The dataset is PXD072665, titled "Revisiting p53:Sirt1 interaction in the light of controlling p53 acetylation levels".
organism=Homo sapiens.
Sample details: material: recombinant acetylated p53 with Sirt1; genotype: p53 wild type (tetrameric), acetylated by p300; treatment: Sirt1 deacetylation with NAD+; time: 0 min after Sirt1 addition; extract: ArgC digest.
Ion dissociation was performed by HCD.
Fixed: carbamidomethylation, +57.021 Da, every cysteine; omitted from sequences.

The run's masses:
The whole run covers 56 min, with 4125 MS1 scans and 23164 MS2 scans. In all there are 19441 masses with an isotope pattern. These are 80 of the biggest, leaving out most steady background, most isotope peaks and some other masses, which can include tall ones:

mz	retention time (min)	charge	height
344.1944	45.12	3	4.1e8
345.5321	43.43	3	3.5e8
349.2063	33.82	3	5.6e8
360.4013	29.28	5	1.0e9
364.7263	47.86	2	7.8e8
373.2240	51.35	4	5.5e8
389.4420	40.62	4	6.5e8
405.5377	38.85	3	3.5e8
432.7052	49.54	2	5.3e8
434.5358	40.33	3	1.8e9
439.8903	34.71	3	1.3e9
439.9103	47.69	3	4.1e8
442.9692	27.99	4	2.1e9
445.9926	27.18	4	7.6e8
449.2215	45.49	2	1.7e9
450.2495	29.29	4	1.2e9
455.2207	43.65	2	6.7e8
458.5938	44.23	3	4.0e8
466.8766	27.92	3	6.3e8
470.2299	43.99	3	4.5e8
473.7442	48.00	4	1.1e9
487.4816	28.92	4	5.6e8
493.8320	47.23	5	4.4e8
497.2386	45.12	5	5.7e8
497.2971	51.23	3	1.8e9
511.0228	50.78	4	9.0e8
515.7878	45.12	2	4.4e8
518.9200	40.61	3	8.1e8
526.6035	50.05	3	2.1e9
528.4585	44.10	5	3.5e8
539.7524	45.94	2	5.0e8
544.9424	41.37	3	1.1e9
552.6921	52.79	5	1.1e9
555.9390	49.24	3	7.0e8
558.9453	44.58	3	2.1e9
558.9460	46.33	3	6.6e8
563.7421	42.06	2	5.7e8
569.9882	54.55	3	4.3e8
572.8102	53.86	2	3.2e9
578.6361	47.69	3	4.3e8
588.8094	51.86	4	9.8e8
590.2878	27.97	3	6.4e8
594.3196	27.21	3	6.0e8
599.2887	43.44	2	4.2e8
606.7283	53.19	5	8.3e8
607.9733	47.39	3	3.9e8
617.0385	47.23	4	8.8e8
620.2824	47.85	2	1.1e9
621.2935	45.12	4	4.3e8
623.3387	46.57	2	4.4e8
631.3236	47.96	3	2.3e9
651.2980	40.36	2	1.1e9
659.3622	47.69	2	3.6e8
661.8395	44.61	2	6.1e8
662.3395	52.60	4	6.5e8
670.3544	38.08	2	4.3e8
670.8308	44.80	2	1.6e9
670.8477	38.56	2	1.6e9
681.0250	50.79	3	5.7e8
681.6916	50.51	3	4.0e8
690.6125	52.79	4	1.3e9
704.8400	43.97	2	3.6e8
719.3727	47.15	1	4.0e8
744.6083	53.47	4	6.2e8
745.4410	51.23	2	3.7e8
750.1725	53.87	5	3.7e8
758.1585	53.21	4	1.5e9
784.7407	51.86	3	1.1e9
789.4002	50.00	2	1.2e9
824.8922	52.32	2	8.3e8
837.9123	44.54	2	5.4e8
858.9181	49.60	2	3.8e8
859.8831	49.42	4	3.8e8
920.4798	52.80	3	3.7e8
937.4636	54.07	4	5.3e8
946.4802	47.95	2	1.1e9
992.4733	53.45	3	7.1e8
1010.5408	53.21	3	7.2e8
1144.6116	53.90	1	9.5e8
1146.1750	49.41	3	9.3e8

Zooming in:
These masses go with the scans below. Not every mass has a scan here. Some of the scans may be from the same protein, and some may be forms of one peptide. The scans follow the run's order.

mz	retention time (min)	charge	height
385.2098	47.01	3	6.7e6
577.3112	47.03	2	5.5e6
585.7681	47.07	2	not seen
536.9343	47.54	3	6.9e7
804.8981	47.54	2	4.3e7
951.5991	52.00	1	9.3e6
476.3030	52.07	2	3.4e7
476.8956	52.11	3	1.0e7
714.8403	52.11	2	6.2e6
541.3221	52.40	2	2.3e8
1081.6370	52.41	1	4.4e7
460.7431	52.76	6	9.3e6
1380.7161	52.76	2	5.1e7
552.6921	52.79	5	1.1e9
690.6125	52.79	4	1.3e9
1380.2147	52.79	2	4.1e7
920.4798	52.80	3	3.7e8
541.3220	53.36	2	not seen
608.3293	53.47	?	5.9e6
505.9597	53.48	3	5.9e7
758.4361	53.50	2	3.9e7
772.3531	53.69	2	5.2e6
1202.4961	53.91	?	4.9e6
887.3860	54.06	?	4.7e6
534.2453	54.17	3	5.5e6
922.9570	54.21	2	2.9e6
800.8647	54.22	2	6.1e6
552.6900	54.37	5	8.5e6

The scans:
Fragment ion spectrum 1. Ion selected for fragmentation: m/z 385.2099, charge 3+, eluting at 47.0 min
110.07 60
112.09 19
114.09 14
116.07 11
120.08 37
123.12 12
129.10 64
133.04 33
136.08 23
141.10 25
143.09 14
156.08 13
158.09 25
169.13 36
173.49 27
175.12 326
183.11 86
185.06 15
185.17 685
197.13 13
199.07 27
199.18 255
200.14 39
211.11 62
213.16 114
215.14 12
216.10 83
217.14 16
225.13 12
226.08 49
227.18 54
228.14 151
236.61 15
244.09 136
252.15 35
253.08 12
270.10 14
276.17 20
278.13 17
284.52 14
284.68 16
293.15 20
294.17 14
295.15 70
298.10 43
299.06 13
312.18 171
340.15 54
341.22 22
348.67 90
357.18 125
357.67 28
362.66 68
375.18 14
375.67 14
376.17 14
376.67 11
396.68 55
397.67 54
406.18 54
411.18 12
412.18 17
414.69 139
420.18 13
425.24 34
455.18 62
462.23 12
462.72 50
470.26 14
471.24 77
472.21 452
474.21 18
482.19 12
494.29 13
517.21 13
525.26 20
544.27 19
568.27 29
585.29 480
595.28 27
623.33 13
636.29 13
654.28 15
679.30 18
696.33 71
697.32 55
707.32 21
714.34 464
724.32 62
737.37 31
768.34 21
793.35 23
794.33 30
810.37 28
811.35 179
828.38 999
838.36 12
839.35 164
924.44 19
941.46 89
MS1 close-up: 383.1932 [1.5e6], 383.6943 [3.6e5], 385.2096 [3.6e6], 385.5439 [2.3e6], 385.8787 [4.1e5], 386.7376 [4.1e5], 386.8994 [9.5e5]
Putative peptide: VIINELCHR
Match confidence: confident
Protein: NAD-dependent protein deacetylase sirtuin-1 (SIRT1, Q96EB6)
Assignments: 175.12 y1, 312.18 y2, 472.21 y3, 236.61 y3(2+), 585.29 y4, 293.15 y4(2+), 714.34 y5, 357.67 y5(2+), 828.38 y6, 414.69 y6(2+), 941.46 y7, 471.24 y7(2+), 213.16 b2, 158.09 y1-17, 294.17 y2-18, 295.15 y2-17, 455.18 y3-17, 568.27 y4-17, 696.33 y5-18, 697.32 y5-17, 348.67 y5-18(2+), 810.37 y6-18, 811.35 y6-17, 406.18 y6-17(2+), 924.44 y7-17, 462.23 y7-18(2+), 462.72 y7-17(2+), 185.17 a2, 199.18 II-28 internal, 200.14 IN-28 internal, 216.10 NE-28 internal, 226.08 NE-18 internal, 227.18 II internal, 228.14 IN internal, 244.09 NE internal, 270.10 CH-28 internal, 298.10 CH internal, 341.22 IIN internal, 357.18 INE internal, 411.18 LCH internal, 470.26 IINE internal, 517.21 NELC internal, 110.07 imm. H, 112.09 imm. R-17, 133.04 imm. C(cam)

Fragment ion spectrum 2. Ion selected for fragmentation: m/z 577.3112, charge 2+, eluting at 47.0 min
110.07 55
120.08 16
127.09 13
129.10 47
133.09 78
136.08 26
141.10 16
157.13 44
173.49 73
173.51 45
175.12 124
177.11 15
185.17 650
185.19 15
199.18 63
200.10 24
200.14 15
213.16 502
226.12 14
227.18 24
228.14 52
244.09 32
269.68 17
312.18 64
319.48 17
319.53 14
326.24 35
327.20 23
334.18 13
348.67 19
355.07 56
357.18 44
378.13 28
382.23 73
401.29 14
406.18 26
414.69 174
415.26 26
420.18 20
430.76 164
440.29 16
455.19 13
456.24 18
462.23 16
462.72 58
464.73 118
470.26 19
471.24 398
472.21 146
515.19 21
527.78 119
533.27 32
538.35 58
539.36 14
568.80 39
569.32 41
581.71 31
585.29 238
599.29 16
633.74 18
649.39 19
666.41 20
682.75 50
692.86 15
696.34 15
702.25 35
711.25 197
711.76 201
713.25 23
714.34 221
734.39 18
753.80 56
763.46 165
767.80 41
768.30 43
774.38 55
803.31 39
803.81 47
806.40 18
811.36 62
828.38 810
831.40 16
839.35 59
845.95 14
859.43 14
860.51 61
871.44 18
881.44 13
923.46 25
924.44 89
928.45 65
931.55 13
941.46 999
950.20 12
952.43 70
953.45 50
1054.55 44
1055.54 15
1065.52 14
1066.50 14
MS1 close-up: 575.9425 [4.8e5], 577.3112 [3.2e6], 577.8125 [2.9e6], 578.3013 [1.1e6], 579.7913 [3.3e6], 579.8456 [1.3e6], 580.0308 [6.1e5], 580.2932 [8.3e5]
The same neutral mass as scan 1, at another charge and at about the same time. Shared peaks include scan 1's y2, y3, y4, y5, y6, y6(2+), y7 and y7(2+).
Putative peptide: VIINELCHR
Match confidence: confident
Protein: NAD-dependent protein deacetylase sirtuin-1 (SIRT1, Q96EB6)
Assignments: 175.12 y1, 312.18 y2, 472.21 y3, 585.29 y4, 714.34 y5, 828.38 y6, 414.69 y6(2+), 941.46 y7, 471.24 y7(2+), 1054.55 y8, 527.78 y8(2+), 213.16 b2, 326.24 b3, 440.29 b4, 455.19 y3-17, 348.67 y5-18(2+), 811.36 y6-17, 406.18 y6-17(2+), 923.46 y7-18, 924.44 y7-17, 462.23 y7-18(2+), 462.72 y7-17(2+), 185.17 a2, 568.80 parent-17(2+), 199.18 II-28 internal, 200.14 IN-28 internal, 227.18 II internal, 228.14 IN internal, 244.09 NE internal, 357.18 INE internal, 470.26 IINE internal, 110.07 imm. H

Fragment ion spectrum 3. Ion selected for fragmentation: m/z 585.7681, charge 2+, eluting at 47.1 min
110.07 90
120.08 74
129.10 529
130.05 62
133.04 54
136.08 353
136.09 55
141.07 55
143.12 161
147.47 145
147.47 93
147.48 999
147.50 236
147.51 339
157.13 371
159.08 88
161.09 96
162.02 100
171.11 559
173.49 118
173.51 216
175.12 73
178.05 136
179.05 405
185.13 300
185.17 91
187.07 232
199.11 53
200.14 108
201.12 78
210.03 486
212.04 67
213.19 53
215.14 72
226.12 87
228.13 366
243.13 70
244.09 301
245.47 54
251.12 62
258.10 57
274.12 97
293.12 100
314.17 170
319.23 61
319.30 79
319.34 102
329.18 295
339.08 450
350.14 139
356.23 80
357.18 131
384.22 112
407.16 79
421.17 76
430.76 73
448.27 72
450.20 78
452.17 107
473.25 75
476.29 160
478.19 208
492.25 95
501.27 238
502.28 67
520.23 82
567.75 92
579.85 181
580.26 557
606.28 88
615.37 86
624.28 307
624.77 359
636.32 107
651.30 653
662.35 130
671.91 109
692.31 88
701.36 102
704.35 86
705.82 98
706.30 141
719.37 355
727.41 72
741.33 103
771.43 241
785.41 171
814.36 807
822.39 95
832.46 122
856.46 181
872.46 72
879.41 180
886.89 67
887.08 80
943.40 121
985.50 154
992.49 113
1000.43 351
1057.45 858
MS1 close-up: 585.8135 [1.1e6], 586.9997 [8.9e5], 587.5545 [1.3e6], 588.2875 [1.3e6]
Putative peptide: LGGEYAKLCC
Match confidence: confident
Protein: NAD-dependent protein deacetylase sirtuin-1 (SIRT1, Q96EB6)
Assignments: 179.05 y1, 339.08 y2, 452.17 y3, 580.26 y4, 651.30 y5, 814.36 y6, 943.40 y7, 1000.43 y8, 1057.45 y9, 171.11 b2, 228.13 b3, 357.18 b4, 719.37 b7, 832.46 b8, 992.49 b9, 701.36 b7-18, 143.12 a2, 200.14 a3, 329.18 a4, 244.09 GGE internal, 350.14 GEY internal, 421.17 GEYA internal, 473.25 AKLC internal, 476.29 YAKL internal, 492.25 EYAK internal, 133.04 imm. C(cam), 136.08 imm. Y

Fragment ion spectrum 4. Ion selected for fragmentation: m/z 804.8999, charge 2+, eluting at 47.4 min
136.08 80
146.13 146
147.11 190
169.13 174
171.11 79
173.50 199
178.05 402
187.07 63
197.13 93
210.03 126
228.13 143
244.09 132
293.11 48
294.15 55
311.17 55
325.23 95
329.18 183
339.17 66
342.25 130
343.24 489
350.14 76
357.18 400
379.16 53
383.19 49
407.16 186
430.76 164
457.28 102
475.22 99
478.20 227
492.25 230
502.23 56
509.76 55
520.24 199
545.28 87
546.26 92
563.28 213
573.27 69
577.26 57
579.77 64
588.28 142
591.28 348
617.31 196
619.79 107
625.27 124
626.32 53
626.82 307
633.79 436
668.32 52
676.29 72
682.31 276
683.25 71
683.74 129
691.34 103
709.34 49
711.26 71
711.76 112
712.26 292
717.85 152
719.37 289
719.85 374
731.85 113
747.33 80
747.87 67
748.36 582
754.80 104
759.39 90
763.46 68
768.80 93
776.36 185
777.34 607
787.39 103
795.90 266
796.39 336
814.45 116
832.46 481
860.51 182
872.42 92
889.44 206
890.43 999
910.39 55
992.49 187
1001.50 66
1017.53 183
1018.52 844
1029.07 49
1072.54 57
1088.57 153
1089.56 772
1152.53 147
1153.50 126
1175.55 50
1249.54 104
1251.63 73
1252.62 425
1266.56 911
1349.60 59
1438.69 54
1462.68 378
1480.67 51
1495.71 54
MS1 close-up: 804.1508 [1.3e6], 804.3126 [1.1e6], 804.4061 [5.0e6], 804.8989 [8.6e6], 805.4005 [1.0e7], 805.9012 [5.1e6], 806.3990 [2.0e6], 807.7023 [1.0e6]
Compared with scan 3, this peptide measures about 438.26 Da heavier. Recurring here: scan 3's b2, b3, b4, b7, b8 and b9. Moved by the same mass: scan 3's y1 to 617.31 (y5 here), y2 to 777.34 (y6 here), y3 to 890.43 (y7 here), y4 to 1018.52 (y8 here), y5 to 1089.56 (y9 here).
Putative peptide: LGGEYAKLCCNPVK
Match confidence: confident
Protein: NAD-dependent protein deacetylase sirtuin-1 (SIRT1, Q96EB6)
Assignments: 147.11 y1, 343.24 y3, 457.28 y4, 617.31 y5, 777.34 y6, 890.43 y7, 1018.52 y8, 509.76 y8(2+), 1089.56 y9, 545.28 y9(2+), 1252.62 y10, 626.82 y10(2+), 691.34 y11(2+), 1438.69 y12, 719.85 y12(2+), 1495.71 y13, 748.36 y13(2+), 171.11 b2, 228.13 b3, 357.18 b4, 520.24 b5, 591.28 b6, 719.37 b7, 832.46 b8, 992.49 b9, 1152.53 b10, 1266.56 b11, 633.79 b11(2+), 682.31 b12(2+), 1462.68 b13, 731.85 b13(2+), 325.23 y3-18, 1001.50 y8-17, 339.17 b4-18, 502.23 b5-18, 573.27 b6-18, 814.45 b8-18, 1249.54 b11-17, 625.27 b11-17(2+), 329.18 a4, 492.25 a5, 563.28 a6, 795.90 parent-18(2+), 796.39 parent-17(2+), 169.13 PV-28 internal, 187.07 GE internal, 197.13 PV internal, 244.09 GGE internal, 293.11 EY internal, 311.17 NPV internal, 350.14 GEY internal, 407.16 GGEY internal, 136.08 imm. Y

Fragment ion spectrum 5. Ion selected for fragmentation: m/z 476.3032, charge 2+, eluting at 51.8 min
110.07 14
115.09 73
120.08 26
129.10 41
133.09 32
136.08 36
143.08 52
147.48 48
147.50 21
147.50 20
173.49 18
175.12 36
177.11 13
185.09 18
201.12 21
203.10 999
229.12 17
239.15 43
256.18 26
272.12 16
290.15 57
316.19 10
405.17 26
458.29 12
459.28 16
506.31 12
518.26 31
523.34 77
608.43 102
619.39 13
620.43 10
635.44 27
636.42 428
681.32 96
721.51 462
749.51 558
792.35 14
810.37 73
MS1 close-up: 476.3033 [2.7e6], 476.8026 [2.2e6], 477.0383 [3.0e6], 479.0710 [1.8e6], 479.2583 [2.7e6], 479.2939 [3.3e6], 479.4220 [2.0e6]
Putative peptide: VRPVALIPS
Match confidence: confident
Protein: NAD-dependent protein deacetylase sirtuin-1 (SIRT1, Q96EB6)
Assignments: 203.10 y2, 316.19 y3, 256.18 b2, 523.34 b5, 636.42 b6, 749.51 b7, 185.09 y2-18, 239.15 b2-17, 506.31 b5-17, 608.43 a6, 721.51 a7

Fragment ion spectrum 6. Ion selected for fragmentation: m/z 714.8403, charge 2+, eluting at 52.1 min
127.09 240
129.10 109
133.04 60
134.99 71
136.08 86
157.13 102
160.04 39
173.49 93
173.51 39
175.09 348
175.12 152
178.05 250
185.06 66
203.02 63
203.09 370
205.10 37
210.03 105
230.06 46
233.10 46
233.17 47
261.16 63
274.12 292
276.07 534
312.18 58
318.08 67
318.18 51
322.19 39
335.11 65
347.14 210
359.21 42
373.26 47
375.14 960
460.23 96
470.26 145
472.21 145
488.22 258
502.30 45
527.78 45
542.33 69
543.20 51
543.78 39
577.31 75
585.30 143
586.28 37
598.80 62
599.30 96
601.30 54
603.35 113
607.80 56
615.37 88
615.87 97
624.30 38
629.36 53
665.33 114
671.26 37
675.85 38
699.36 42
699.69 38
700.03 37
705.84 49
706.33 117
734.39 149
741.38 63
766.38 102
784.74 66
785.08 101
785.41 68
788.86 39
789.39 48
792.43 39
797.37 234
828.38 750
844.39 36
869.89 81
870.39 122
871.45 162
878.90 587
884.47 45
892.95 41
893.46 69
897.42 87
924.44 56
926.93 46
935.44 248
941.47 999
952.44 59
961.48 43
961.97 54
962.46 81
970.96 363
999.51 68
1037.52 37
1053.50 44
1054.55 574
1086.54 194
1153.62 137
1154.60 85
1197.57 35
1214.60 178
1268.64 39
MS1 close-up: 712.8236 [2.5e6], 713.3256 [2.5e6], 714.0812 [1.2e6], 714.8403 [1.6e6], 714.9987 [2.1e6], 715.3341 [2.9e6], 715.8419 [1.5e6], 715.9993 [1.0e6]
Relative to scan 1, the neutral mass is about 275.06 Da heavier. Shared peaks include scan 1's y1, y2, y3, y4, y6 and y7. Moved by the same mass: that scan's b2 to 488.22 (b4 here).
Putative peptide: CDVIINELCHR
Match confidence: confident
Protein: NAD-dependent protein deacetylase sirtuin-1 (SIRT1, Q96EB6)
Assignments: 175.12 y1, 312.18 y2, 472.21 y3, 585.30 y4, 828.38 y6, 941.47 y7, 1054.55 y8, 527.78 y8(2+), 1153.62 y9, 577.31 y9(2+), 1268.64 y10, 276.07 b2, 375.14 b3, 488.22 b4, 601.30 b5, 844.39 b7, 924.44 y7-17, 1037.52 y8-17, 133.04 a1, 347.14 a3, 460.23 a4, 705.84 parent-18(2+), 706.33 parent-17(2+), 274.12 LC internal, 470.26 IINE internal

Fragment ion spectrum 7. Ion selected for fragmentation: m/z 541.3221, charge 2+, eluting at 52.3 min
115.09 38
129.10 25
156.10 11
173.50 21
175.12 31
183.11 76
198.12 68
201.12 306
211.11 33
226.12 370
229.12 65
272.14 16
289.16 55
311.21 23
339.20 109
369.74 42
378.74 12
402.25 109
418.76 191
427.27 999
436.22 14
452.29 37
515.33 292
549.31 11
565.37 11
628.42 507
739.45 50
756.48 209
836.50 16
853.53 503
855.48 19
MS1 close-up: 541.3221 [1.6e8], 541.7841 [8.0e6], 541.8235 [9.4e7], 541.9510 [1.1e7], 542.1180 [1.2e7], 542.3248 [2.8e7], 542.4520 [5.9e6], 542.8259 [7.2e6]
Putative peptide: EVPQILINR
Match confidence: confident
Protein: NAD-dependent protein deacetylase sirtuin-1 (SIRT1, Q96EB6)
Assignments: 175.12 y1, 289.16 y2, 402.25 y3, 515.33 y4, 628.42 y5, 756.48 y6, 378.74 y6(2+), 853.53 y7, 427.27 y7(2+), 229.12 b2, 272.14 y2-17, 739.45 y6-17, 836.50 y7-17, 418.76 y7-17(2+), 211.11 b2-18, 436.22 b4-18, 549.31 b5-18, 201.12 a2, 198.12 PQ-28 internal, 226.12 PQ internal, 339.20 PQI internal, 452.29 PQIL internal, 565.37 PQILI internal

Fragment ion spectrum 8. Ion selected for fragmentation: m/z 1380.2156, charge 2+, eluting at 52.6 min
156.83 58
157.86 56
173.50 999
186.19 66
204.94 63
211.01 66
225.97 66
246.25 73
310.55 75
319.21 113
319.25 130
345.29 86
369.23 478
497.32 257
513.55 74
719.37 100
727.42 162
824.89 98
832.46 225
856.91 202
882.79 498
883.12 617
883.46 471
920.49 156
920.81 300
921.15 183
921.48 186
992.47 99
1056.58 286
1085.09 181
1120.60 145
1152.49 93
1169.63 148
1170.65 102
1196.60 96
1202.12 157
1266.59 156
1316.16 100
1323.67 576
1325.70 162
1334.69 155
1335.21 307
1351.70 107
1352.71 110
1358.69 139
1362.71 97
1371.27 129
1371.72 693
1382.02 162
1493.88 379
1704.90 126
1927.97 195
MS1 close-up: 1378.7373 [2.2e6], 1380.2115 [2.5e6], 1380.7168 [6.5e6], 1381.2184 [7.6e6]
Compared with scan 4, the neutral mass is about 1150.63 Da heavier. The peaks in common include scan 4's b7, b8, b9 and b11. Shifted by that mass, divided by the ion's charge: that scan's y3 to 1493.88 (y13 here), y6 to 1927.97 (y16 here), y8(2+) to 1085.09 (y18(2+) here), y9(2+) to 1120.60 (y19(2+) here), y10(2+) to 1202.12 (y20(2+) here).
Putative peptide: LGGEYAKLCCNPVKLSEITEKPPR
Match confidence: confident
Protein: NAD-dependent protein deacetylase sirtuin-1 (SIRT1, Q96EB6)
Assignments: 369.23 y3, 497.32 y4, 727.42 y6, 1056.58 y9, 1169.63 y10, 1493.88 y13, 1927.97 y16, 1085.09 y18(2+), 1120.60 y19(2+), 1202.12 y20(2+), 1323.67 y23(2+), 719.37 b7, 832.46 b8, 992.47 b9, 1266.59 b11, 1371.72 parent-17(2+)

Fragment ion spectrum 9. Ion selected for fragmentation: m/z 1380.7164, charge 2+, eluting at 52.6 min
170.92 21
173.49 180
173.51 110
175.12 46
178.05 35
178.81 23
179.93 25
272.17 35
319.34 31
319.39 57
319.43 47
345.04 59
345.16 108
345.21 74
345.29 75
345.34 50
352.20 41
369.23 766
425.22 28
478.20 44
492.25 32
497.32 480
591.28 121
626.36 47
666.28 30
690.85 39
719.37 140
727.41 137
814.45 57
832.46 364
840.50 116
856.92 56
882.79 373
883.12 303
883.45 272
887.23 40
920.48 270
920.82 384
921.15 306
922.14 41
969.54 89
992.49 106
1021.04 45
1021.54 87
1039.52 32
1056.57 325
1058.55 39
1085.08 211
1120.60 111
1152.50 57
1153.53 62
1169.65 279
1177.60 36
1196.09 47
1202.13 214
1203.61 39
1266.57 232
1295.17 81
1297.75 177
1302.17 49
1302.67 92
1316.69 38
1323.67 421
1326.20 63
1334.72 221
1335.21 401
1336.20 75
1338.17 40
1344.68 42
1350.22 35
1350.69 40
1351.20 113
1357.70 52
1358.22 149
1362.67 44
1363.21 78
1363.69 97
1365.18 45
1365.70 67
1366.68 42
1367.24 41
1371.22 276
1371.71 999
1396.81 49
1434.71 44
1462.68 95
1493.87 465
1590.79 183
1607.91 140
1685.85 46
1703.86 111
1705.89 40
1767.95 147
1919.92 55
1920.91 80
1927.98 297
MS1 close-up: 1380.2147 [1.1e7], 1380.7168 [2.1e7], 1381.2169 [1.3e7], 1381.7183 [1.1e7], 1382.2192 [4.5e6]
Putative peptide: LGGEYAKLCCNPVKLSEITEKPPR as its M+1 isotope
Match confidence: confident
Protein: NAD-dependent protein deacetylase sirtuin-1 (SIRT1, Q96EB6)
Assignments: 175.12 y1, 272.17 y2, 369.23 y3, 497.32 y4, 626.36 y5, 727.41 y6, 840.50 y7, 969.54 y8, 1056.57 y9, 1169.65 y10, 1297.75 y11, 1396.81 y12, 1493.87 y13, 1607.91 y14, 1767.95 y15, 1927.98 y16, 1021.04 y17(2+), 1085.08 y18(2+), 1120.60 y19(2+), 1202.13 y20(2+), 1295.17 y22(2+), 1323.67 y23(2+), 591.28 b6, 719.37 b7, 832.46 b8, 992.49 b9, 1266.57 b11, 1462.68 b13, 1590.79 b14, 1703.86 b15, 1919.92 b17, 352.20 y3-17, 814.45 b8-18, 1685.85 b15-18, 1371.22 parent-18(2+), 1371.71 parent-17(2+), 492.25 EYAK internal, 1021.54 y17(2+) M+1, 1920.91 b17 M+1

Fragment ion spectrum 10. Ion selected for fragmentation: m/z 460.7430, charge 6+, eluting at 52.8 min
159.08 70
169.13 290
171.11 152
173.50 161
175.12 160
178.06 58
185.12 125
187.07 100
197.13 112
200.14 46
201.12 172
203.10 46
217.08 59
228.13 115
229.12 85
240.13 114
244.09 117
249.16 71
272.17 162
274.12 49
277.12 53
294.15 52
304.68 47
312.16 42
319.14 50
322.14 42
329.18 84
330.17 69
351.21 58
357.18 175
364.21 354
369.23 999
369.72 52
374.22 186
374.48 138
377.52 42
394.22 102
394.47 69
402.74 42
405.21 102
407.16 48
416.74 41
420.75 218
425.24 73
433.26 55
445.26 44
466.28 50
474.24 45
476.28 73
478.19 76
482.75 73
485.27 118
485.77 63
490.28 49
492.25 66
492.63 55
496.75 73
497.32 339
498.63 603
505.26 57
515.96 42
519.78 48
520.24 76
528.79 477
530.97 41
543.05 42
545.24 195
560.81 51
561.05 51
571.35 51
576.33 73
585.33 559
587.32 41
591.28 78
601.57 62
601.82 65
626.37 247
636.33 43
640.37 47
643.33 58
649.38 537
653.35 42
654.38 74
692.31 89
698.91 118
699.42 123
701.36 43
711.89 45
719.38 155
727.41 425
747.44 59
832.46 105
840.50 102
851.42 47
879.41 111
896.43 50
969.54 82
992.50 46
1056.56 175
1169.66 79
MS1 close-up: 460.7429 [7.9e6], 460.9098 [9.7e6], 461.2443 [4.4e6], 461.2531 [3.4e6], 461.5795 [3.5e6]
Same neutral mass as scan 8, in a different charge state and at about the same time. Recurring here: that scan's b7, b8, y3, y4, y6 and y10.
Putative peptide: LGGEYAKLCCNPVKLSEITEKPPR
Match confidence: confident
Protein: NAD-dependent protein deacetylase sirtuin-1 (SIRT1, Q96EB6)
Assignments: 175.12 y1, 272.17 y2, 369.23 y3, 185.12 y3(2+), 497.32 y4, 249.16 y4(2+), 626.37 y5, 727.41 y6, 364.21 y6(2+), 840.50 y7, 420.75 y7(2+), 969.54 y8, 485.27 y8(2+), 528.79 y9(2+), 1169.66 y10, 585.33 y10(2+), 649.38 y11(2+), 433.26 y11(3+), 698.91 y12(2+), 466.28 y12(3+), 747.44 y13(2+), 498.63 y13(3+), 643.33 y16(3+), 171.11 b2, 228.13 b3, 357.18 b4, 520.24 b5, 591.28 b6, 719.38 b7, 832.46 b8, 416.74 b8(2+), 992.50 b9, 496.75 b9(2+), 351.21 y3-18, 304.68 y5-18(2+), 519.78 y9-18(2+), 576.33 y10-18(2+), 640.37 y11-18(2+), 701.36 b7-18, 200.14 a3, 329.18 a4, 492.25 a5, 159.08 GE-28 internal, 169.13 PV-28 internal, 187.07 GE internal, 197.13 PV internal, 201.12 LS internal, 217.08 SE internal, 244.09 GGE internal, 274.12 LC internal, 312.16 LSE-18 internal, 330.17 LSE internal, 407.16 GGEY internal, 654.38 PVKLSE internal, 699.42 y12(2+) M+1

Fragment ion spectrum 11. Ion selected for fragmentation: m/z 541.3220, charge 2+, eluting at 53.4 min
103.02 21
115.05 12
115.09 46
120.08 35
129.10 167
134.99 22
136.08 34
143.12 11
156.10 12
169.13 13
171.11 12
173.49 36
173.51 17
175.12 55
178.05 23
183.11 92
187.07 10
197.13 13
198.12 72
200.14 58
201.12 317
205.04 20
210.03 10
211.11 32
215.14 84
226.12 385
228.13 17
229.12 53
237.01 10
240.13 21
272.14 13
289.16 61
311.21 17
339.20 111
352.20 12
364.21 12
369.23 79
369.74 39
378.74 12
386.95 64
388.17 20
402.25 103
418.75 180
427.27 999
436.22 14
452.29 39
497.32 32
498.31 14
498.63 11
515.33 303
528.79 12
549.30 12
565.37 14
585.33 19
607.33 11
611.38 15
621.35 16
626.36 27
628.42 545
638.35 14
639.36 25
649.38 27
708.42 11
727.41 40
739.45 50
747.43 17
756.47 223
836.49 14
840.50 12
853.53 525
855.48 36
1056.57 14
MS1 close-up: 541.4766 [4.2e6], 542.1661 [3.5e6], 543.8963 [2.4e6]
The same precursor as scan 7. The peaks in common include that scan's y2, y3, y4, y5, y6, y6(2+), y7 and y7(2+).
Putative peptide: EVPQILINR
Match confidence: confident
Protein: NAD-dependent protein deacetylase sirtuin-1 (SIRT1, Q96EB6)
Assignments: 175.12 y1, 289.16 y2, 402.25 y3, 515.33 y4, 628.42 y5, 756.47 y6, 378.74 y6(2+), 853.53 y7, 427.27 y7(2+), 229.12 b2, 272.14 y2-17, 497.32 y4-18, 739.45 y6-17, 418.75 y7-17(2+), 211.11 b2-18, 436.22 b4-18, 549.30 b5-18, 201.12 a2, 169.13 VP-28 internal, 197.13 VP internal, 198.12 PQ-28 internal, 200.14 IN-28 internal, 226.12 PQ internal, 228.13 IN internal, 339.20 PQI internal, 452.29 PQIL internal, 565.37 PQILI internal

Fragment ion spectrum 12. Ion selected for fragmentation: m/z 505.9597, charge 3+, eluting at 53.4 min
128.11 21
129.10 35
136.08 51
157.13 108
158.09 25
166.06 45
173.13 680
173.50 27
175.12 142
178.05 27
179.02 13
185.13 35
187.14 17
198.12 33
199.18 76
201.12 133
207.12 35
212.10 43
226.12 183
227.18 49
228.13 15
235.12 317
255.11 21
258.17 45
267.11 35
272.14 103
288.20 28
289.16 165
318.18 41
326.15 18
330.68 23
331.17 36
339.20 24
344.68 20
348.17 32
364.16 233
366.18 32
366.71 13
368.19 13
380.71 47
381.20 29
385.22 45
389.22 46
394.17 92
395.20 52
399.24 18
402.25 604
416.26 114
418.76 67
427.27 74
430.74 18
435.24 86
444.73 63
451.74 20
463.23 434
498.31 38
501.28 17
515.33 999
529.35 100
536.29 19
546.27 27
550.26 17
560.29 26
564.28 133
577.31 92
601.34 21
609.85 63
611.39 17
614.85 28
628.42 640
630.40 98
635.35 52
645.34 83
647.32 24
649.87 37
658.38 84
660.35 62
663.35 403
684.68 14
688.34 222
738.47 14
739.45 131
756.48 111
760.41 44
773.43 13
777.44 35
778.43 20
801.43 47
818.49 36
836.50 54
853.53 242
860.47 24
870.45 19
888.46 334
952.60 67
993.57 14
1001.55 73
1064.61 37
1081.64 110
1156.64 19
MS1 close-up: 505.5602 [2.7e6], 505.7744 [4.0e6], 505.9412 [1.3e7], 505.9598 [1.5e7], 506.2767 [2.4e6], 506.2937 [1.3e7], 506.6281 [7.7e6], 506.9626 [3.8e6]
Against scan 7, this peptide measures about 434.23 Da heavier. Recurring here: scan 7's y1, y2, y3, y4, y5, y6, y7 and y7(2+). Moved by the same mass: that scan's b2 to 663.35 (b6 here).
Putative peptide: SIPHEVPQILINR
Match confidence: confident
Protein: NAD-dependent protein deacetylase sirtuin-1 (SIRT1, Q96EB6)
Assignments: 175.12 y1, 289.16 y2, 402.25 y3, 515.33 y4, 258.17 y4(2+), 628.42 y5, 756.48 y6, 853.53 y7, 427.27 y7(2+), 952.60 y8, 1081.64 y9, 609.85 y10(2+), 658.38 y11(2+), 201.12 b2, 435.24 b4, 564.28 b5, 663.35 b6, 760.41 b7, 380.71 b7(2+), 888.46 b8, 444.73 b8(2+), 1001.55 b9, 501.28 b9(2+), 158.09 y1-17, 272.14 y2-17, 385.22 y3-17, 498.31 y4-17, 611.39 y5-17, 739.45 y6-17, 836.50 y7-17, 418.76 y7-17(2+), 1064.61 y9-17, 601.34 y10-17(2+), 649.87 y11-17(2+), 546.27 b5-18, 645.34 b6-18, 870.45 b8-18, 173.13 a2, 536.29 a5, 635.35 a6, 860.47 a8, 198.12 PQ-28 internal, 199.18 IL-28 internal, 207.12 PH-28 internal, 226.12 PQ internal, 227.18 IL internal, 228.13 IN internal, 235.12 PH internal, 267.11 HE internal, 339.20 PQI internal, 348.17 HEV-18 internal, 364.16 PHE internal, 366.18 HEV internal, 463.23 PHEV internal, 560.29 PHEVP internal, 688.34 PHEVPQ internal

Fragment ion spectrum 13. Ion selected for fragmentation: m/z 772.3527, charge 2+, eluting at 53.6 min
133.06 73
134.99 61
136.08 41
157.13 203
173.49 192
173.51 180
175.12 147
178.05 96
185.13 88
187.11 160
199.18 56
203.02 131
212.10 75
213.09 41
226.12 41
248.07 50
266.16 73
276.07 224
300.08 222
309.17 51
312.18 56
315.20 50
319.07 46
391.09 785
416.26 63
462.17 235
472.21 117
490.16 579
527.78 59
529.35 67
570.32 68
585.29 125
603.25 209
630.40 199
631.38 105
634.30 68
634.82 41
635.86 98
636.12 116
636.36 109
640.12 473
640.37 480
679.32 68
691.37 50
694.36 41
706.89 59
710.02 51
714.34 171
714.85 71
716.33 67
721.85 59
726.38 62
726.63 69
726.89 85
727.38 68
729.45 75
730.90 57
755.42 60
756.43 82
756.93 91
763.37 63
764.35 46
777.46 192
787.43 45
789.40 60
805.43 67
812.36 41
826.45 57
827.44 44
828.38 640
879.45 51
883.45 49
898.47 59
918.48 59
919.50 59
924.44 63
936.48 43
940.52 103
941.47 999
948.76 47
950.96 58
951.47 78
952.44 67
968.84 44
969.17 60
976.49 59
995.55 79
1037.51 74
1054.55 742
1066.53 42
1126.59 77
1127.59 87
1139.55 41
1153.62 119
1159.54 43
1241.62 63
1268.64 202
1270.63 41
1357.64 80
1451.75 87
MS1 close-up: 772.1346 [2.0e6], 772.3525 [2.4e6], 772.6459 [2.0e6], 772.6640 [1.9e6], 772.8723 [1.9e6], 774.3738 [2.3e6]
Compared with scan 6, the neutral mass is about 115.02 Da heavier. The peaks in common include that scan's y3, y4, y6, y7, y8, y8(2+), y9 and y10. Moved by the same mass, divided by the ion's charge: scan 6's b2 to 391.09 (b3 here), b3 to 490.16 (b4 here), b4 to 603.25 (b5 here), b5 to 716.33 (b6 here), y9(2+) to 634.82 (y10(2+) here).
Putative peptide: DCDVIINELCHR
Match confidence: confident
Protein: NAD-dependent protein deacetylase sirtuin-1 (SIRT1, Q96EB6)
Assignments: 175.12 y1, 312.18 y2, 472.21 y3, 585.29 y4, 714.34 y5, 828.38 y6, 941.47 y7, 1054.55 y8, 527.78 y8(2+), 1153.62 y9, 1268.64 y10, 634.82 y10(2+), 714.85 y11(2+), 276.07 b2, 391.09 b3, 490.16 b4, 603.25 b5, 716.33 b6, 924.44 y7-17, 812.36 b7-18, 248.07 a2, 462.17 a4

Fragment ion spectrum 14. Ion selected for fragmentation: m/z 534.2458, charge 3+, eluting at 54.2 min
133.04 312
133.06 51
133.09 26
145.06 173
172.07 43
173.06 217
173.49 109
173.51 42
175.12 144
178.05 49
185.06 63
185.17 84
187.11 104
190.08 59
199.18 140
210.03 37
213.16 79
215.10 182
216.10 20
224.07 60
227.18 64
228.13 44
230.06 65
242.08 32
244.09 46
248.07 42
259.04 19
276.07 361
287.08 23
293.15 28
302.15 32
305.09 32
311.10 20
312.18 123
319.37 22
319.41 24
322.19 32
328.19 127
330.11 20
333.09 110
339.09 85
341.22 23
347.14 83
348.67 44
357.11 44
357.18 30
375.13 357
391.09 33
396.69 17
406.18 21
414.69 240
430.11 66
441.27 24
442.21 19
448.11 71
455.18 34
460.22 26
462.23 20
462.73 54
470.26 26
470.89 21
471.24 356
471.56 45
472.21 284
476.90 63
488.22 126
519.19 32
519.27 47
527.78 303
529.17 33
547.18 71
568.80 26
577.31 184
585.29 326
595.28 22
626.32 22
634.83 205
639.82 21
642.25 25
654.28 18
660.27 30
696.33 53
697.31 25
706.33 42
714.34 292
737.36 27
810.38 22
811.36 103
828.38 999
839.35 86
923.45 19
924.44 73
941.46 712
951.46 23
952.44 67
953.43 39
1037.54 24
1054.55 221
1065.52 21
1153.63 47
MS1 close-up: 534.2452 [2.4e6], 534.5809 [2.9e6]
Against scan 13, this peptide measures about 57.02 Da heavier. Recurring here: scan 13's y4, y5, y6, y7, y8, y8(2+), y9 and y10(2+). Shifted by that mass: scan 13's b2 to 333.09 (b3 here), b3 to 448.11 (b4 here), b4 to 547.18 (b5 here), b5 to 660.27 (b6 here).
Putative peptide: GDCDVIINELCHR
Match confidence: confident
Protein: NAD-dependent protein deacetylase sirtuin-1 (SIRT1, Q96EB6)
Assignments: 175.12 y1, 312.18 y2, 472.21 y3, 585.29 y4, 293.15 y4(2+), 714.34 y5, 828.38 y6, 414.69 y6(2+), 941.46 y7, 471.24 y7(2+), 1054.55 y8, 527.78 y8(2+), 1153.63 y9, 577.31 y9(2+), 634.83 y10(2+), 476.90 y11(3+), 173.06 b2, 333.09 b3, 448.11 b4, 547.18 b5, 660.27 b6, 455.18 y3-17, 696.33 y5-18, 697.31 y5-17, 348.67 y5-18(2+), 810.38 y6-18, 811.36 y6-17, 406.18 y6-17(2+), 923.45 y7-18, 924.44 y7-17, 462.23 y7-18(2+), 462.73 y7-17(2+), 519.27 y8-17(2+), 568.80 y9-17(2+), 626.32 y10-17(2+), 706.33 y11-17(2+), 430.11 b4-18, 529.17 b5-18, 642.25 b6-18, 145.06 a2, 305.09 a3, 519.19 a5, 185.17 VI-28 internal, 187.11 DV-28 internal, 199.18 II-28 internal, 213.16 VI internal, 215.10 DV internal, 216.10 NE-28 internal, 227.18 II internal, 228.13 IN internal, 244.09 NE internal, 248.07 DC-28 internal, 276.07 DC internal, 328.19 DVI internal, 341.22 IIN internal, 357.18 INE internal, 375.13 CDV internal, 391.09 DCD internal, 441.27 DVII internal, 470.26 IINE internal, 488.22 CDVI internal, 133.04 imm. C(cam)

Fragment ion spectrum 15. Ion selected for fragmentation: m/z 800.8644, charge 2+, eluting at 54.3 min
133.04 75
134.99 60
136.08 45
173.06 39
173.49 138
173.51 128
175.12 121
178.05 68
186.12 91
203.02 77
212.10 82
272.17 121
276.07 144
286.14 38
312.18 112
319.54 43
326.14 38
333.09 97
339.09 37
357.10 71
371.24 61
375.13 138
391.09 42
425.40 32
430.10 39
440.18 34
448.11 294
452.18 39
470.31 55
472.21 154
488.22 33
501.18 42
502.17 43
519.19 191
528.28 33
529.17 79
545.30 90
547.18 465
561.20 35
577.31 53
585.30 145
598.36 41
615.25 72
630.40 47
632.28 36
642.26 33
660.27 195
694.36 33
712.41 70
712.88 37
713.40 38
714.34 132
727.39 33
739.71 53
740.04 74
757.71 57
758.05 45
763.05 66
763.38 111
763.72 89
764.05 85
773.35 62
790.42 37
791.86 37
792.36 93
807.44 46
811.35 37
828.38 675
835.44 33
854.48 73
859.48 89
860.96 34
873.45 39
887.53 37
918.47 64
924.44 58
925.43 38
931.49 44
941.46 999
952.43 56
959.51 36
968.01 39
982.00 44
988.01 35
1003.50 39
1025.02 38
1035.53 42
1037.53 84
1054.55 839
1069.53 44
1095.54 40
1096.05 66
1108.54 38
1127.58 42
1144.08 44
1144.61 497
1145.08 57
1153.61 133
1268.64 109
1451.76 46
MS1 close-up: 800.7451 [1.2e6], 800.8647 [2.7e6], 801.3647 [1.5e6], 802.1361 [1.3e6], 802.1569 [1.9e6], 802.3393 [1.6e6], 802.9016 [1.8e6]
Same neutral mass as scan 14, at another charge and at about the same time. Shared peaks include scan 14's y3, y4, y5, y6, y7, y8, y9 and y9(2+).
Putative peptide: GDCDVIINELCHR
Match confidence: confident
Protein: NAD-dependent protein deacetylase sirtuin-1 (SIRT1, Q96EB6)
Assignments: 175.12 y1, 312.18 y2, 472.21 y3, 585.30 y4, 714.34 y5, 828.38 y6, 941.46 y7, 1054.55 y8, 1153.61 y9, 577.31 y9(2+), 1268.64 y10, 173.06 b2, 333.09 b3, 448.11 b4, 547.18 b5, 660.27 b6, 773.35 b7, 811.35 y6-17, 924.44 y7-17, 1037.53 y8-17, 430.10 b4-18, 529.17 b5-18, 642.26 b6-18, 519.19 a5, 791.86 parent-18(2+), 792.36 parent-17(2+), 276.07 DC internal, 375.13 CDV internal, 391.09 DCD internal, 488.22 CDVI internal, 133.04 imm. C(cam)

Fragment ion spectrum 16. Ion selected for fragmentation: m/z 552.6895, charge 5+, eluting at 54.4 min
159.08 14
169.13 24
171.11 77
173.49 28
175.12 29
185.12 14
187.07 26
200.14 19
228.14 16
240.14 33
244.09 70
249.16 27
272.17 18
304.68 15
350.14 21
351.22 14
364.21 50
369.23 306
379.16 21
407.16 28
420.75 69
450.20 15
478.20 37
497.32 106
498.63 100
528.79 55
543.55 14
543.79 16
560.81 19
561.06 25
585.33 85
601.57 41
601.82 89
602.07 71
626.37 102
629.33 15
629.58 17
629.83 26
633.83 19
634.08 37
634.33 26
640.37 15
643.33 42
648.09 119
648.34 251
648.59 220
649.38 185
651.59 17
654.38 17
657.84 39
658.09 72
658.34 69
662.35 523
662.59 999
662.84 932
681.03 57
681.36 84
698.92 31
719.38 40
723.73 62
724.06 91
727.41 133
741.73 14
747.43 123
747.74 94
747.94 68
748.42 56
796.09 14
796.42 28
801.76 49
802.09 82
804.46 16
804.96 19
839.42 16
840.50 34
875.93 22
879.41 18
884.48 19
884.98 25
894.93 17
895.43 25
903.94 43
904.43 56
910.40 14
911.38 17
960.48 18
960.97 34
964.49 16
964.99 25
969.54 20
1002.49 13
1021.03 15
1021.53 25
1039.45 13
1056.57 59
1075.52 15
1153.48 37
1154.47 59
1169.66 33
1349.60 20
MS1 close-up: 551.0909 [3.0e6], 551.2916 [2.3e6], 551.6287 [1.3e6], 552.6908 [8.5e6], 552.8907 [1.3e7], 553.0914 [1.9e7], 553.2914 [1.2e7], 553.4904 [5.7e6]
The same neutral mass as scan 10, at another charge, but 2 min later. The peaks in common include scan 10's y8, y9(2+), y10, y10(2+), y11(2+), y12(2+), y13(3+) and y16(3+).
Putative peptide: LGGEYAKLCCNPVKLSEITEKPPR
Match confidence: confident
Protein: NAD-dependent protein deacetylase sirtuin-1 (SIRT1, Q96EB6)
Assignments: 175.12 y1, 272.17 y2, 369.23 y3, 185.12 y3(2+), 497.32 y4, 249.16 y4(2+), 626.37 y5, 727.41 y6, 364.21 y6(2+), 840.50 y7, 420.75 y7(2+), 969.54 y8, 1056.57 y9, 528.79 y9(2+), 1169.66 y10, 585.33 y10(2+), 649.38 y11(2+), 698.92 y12(2+), 498.63 y13(3+), 804.46 y14(2+), 884.48 y15(2+), 964.49 y16(2+), 643.33 y16(3+), 1021.03 y17(2+), 681.03 y17(3+), 723.73 y18(3+), 801.76 y20(3+), 171.11 b2, 228.14 b3, 719.38 b7, 960.48 b17(2+), 351.22 y3-18, 304.68 y5-18(2+), 200.14 a3, 244.09 GGE internal, 350.14 GEY internal, 407.16 GGEY internal, 681.36 y17(3+) M+1, 724.06 y18(3+) M+1, 802.09 y20(3+) M+1, 804.96 y14(2+) M+1, 884.98 y15(2+) M+1, 960.97 b17(2+) M+1, 964.99 y16(2+) M+1, 1021.53 y17(2+) M+1

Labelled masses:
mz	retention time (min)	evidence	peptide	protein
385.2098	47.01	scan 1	VIINELCHR	SIRT1
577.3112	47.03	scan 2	VIINELCHR	SIRT1
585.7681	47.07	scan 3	LGGEYAKLCC	SIRT1
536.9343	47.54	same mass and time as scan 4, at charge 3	LGGEYAKLCCNPVK	SIRT1
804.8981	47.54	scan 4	LGGEYAKLCCNPVK	SIRT1
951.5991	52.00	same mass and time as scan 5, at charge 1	VRPVALIPS	SIRT1
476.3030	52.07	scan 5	VRPVALIPS	SIRT1
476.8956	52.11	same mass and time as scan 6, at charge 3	CDVIINELCHR	SIRT1
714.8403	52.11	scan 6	CDVIINELCHR	SIRT1
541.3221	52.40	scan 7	EVPQILINR	SIRT1
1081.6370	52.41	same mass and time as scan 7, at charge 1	EVPQILINR	SIRT1
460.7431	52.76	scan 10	LGGEYAKLCCNPVKLSEITEKPPR	SIRT1
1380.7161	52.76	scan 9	LGGEYAKLCCNPVKLSEITEKPPR as its M+1 isotope	SIRT1
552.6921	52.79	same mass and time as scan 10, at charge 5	LGGEYAKLCCNPVKLSEITEKPPR	SIRT1
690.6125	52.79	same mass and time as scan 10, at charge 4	LGGEYAKLCCNPVKLSEITEKPPR	SIRT1
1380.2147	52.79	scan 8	LGGEYAKLCCNPVKLSEITEKPPR	SIRT1
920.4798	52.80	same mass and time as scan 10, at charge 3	LGGEYAKLCCNPVKLSEITEKPPR	SIRT1
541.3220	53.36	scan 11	EVPQILINR	SIRT1
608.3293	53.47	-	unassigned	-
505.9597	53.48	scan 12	SIPHEVPQILINR	SIRT1
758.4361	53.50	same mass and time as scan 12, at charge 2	SIPHEVPQILINR	SIRT1
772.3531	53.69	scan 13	DCDVIINELCHR	SIRT1
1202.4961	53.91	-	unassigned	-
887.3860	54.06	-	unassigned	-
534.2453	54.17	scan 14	GDCDVIINELCHR	SIRT1
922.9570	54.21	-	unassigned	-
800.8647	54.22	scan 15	GDCDVIINELCHR	SIRT1
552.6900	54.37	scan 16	LGGEYAKLCCNPVKLSEITEKPPR	SIRT1

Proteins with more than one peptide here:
- Scans 1, 2, 3, 4, 5, 6, 7, 8, 9, 10, 11, 12, 13, 14, 15 and 16: 10 peptides of NAD-dependent protein deacetylase sirtuin-1 (SIRT1, Q96EB6). These scans cover residues 445-466 and 480-516 of its 747 residues.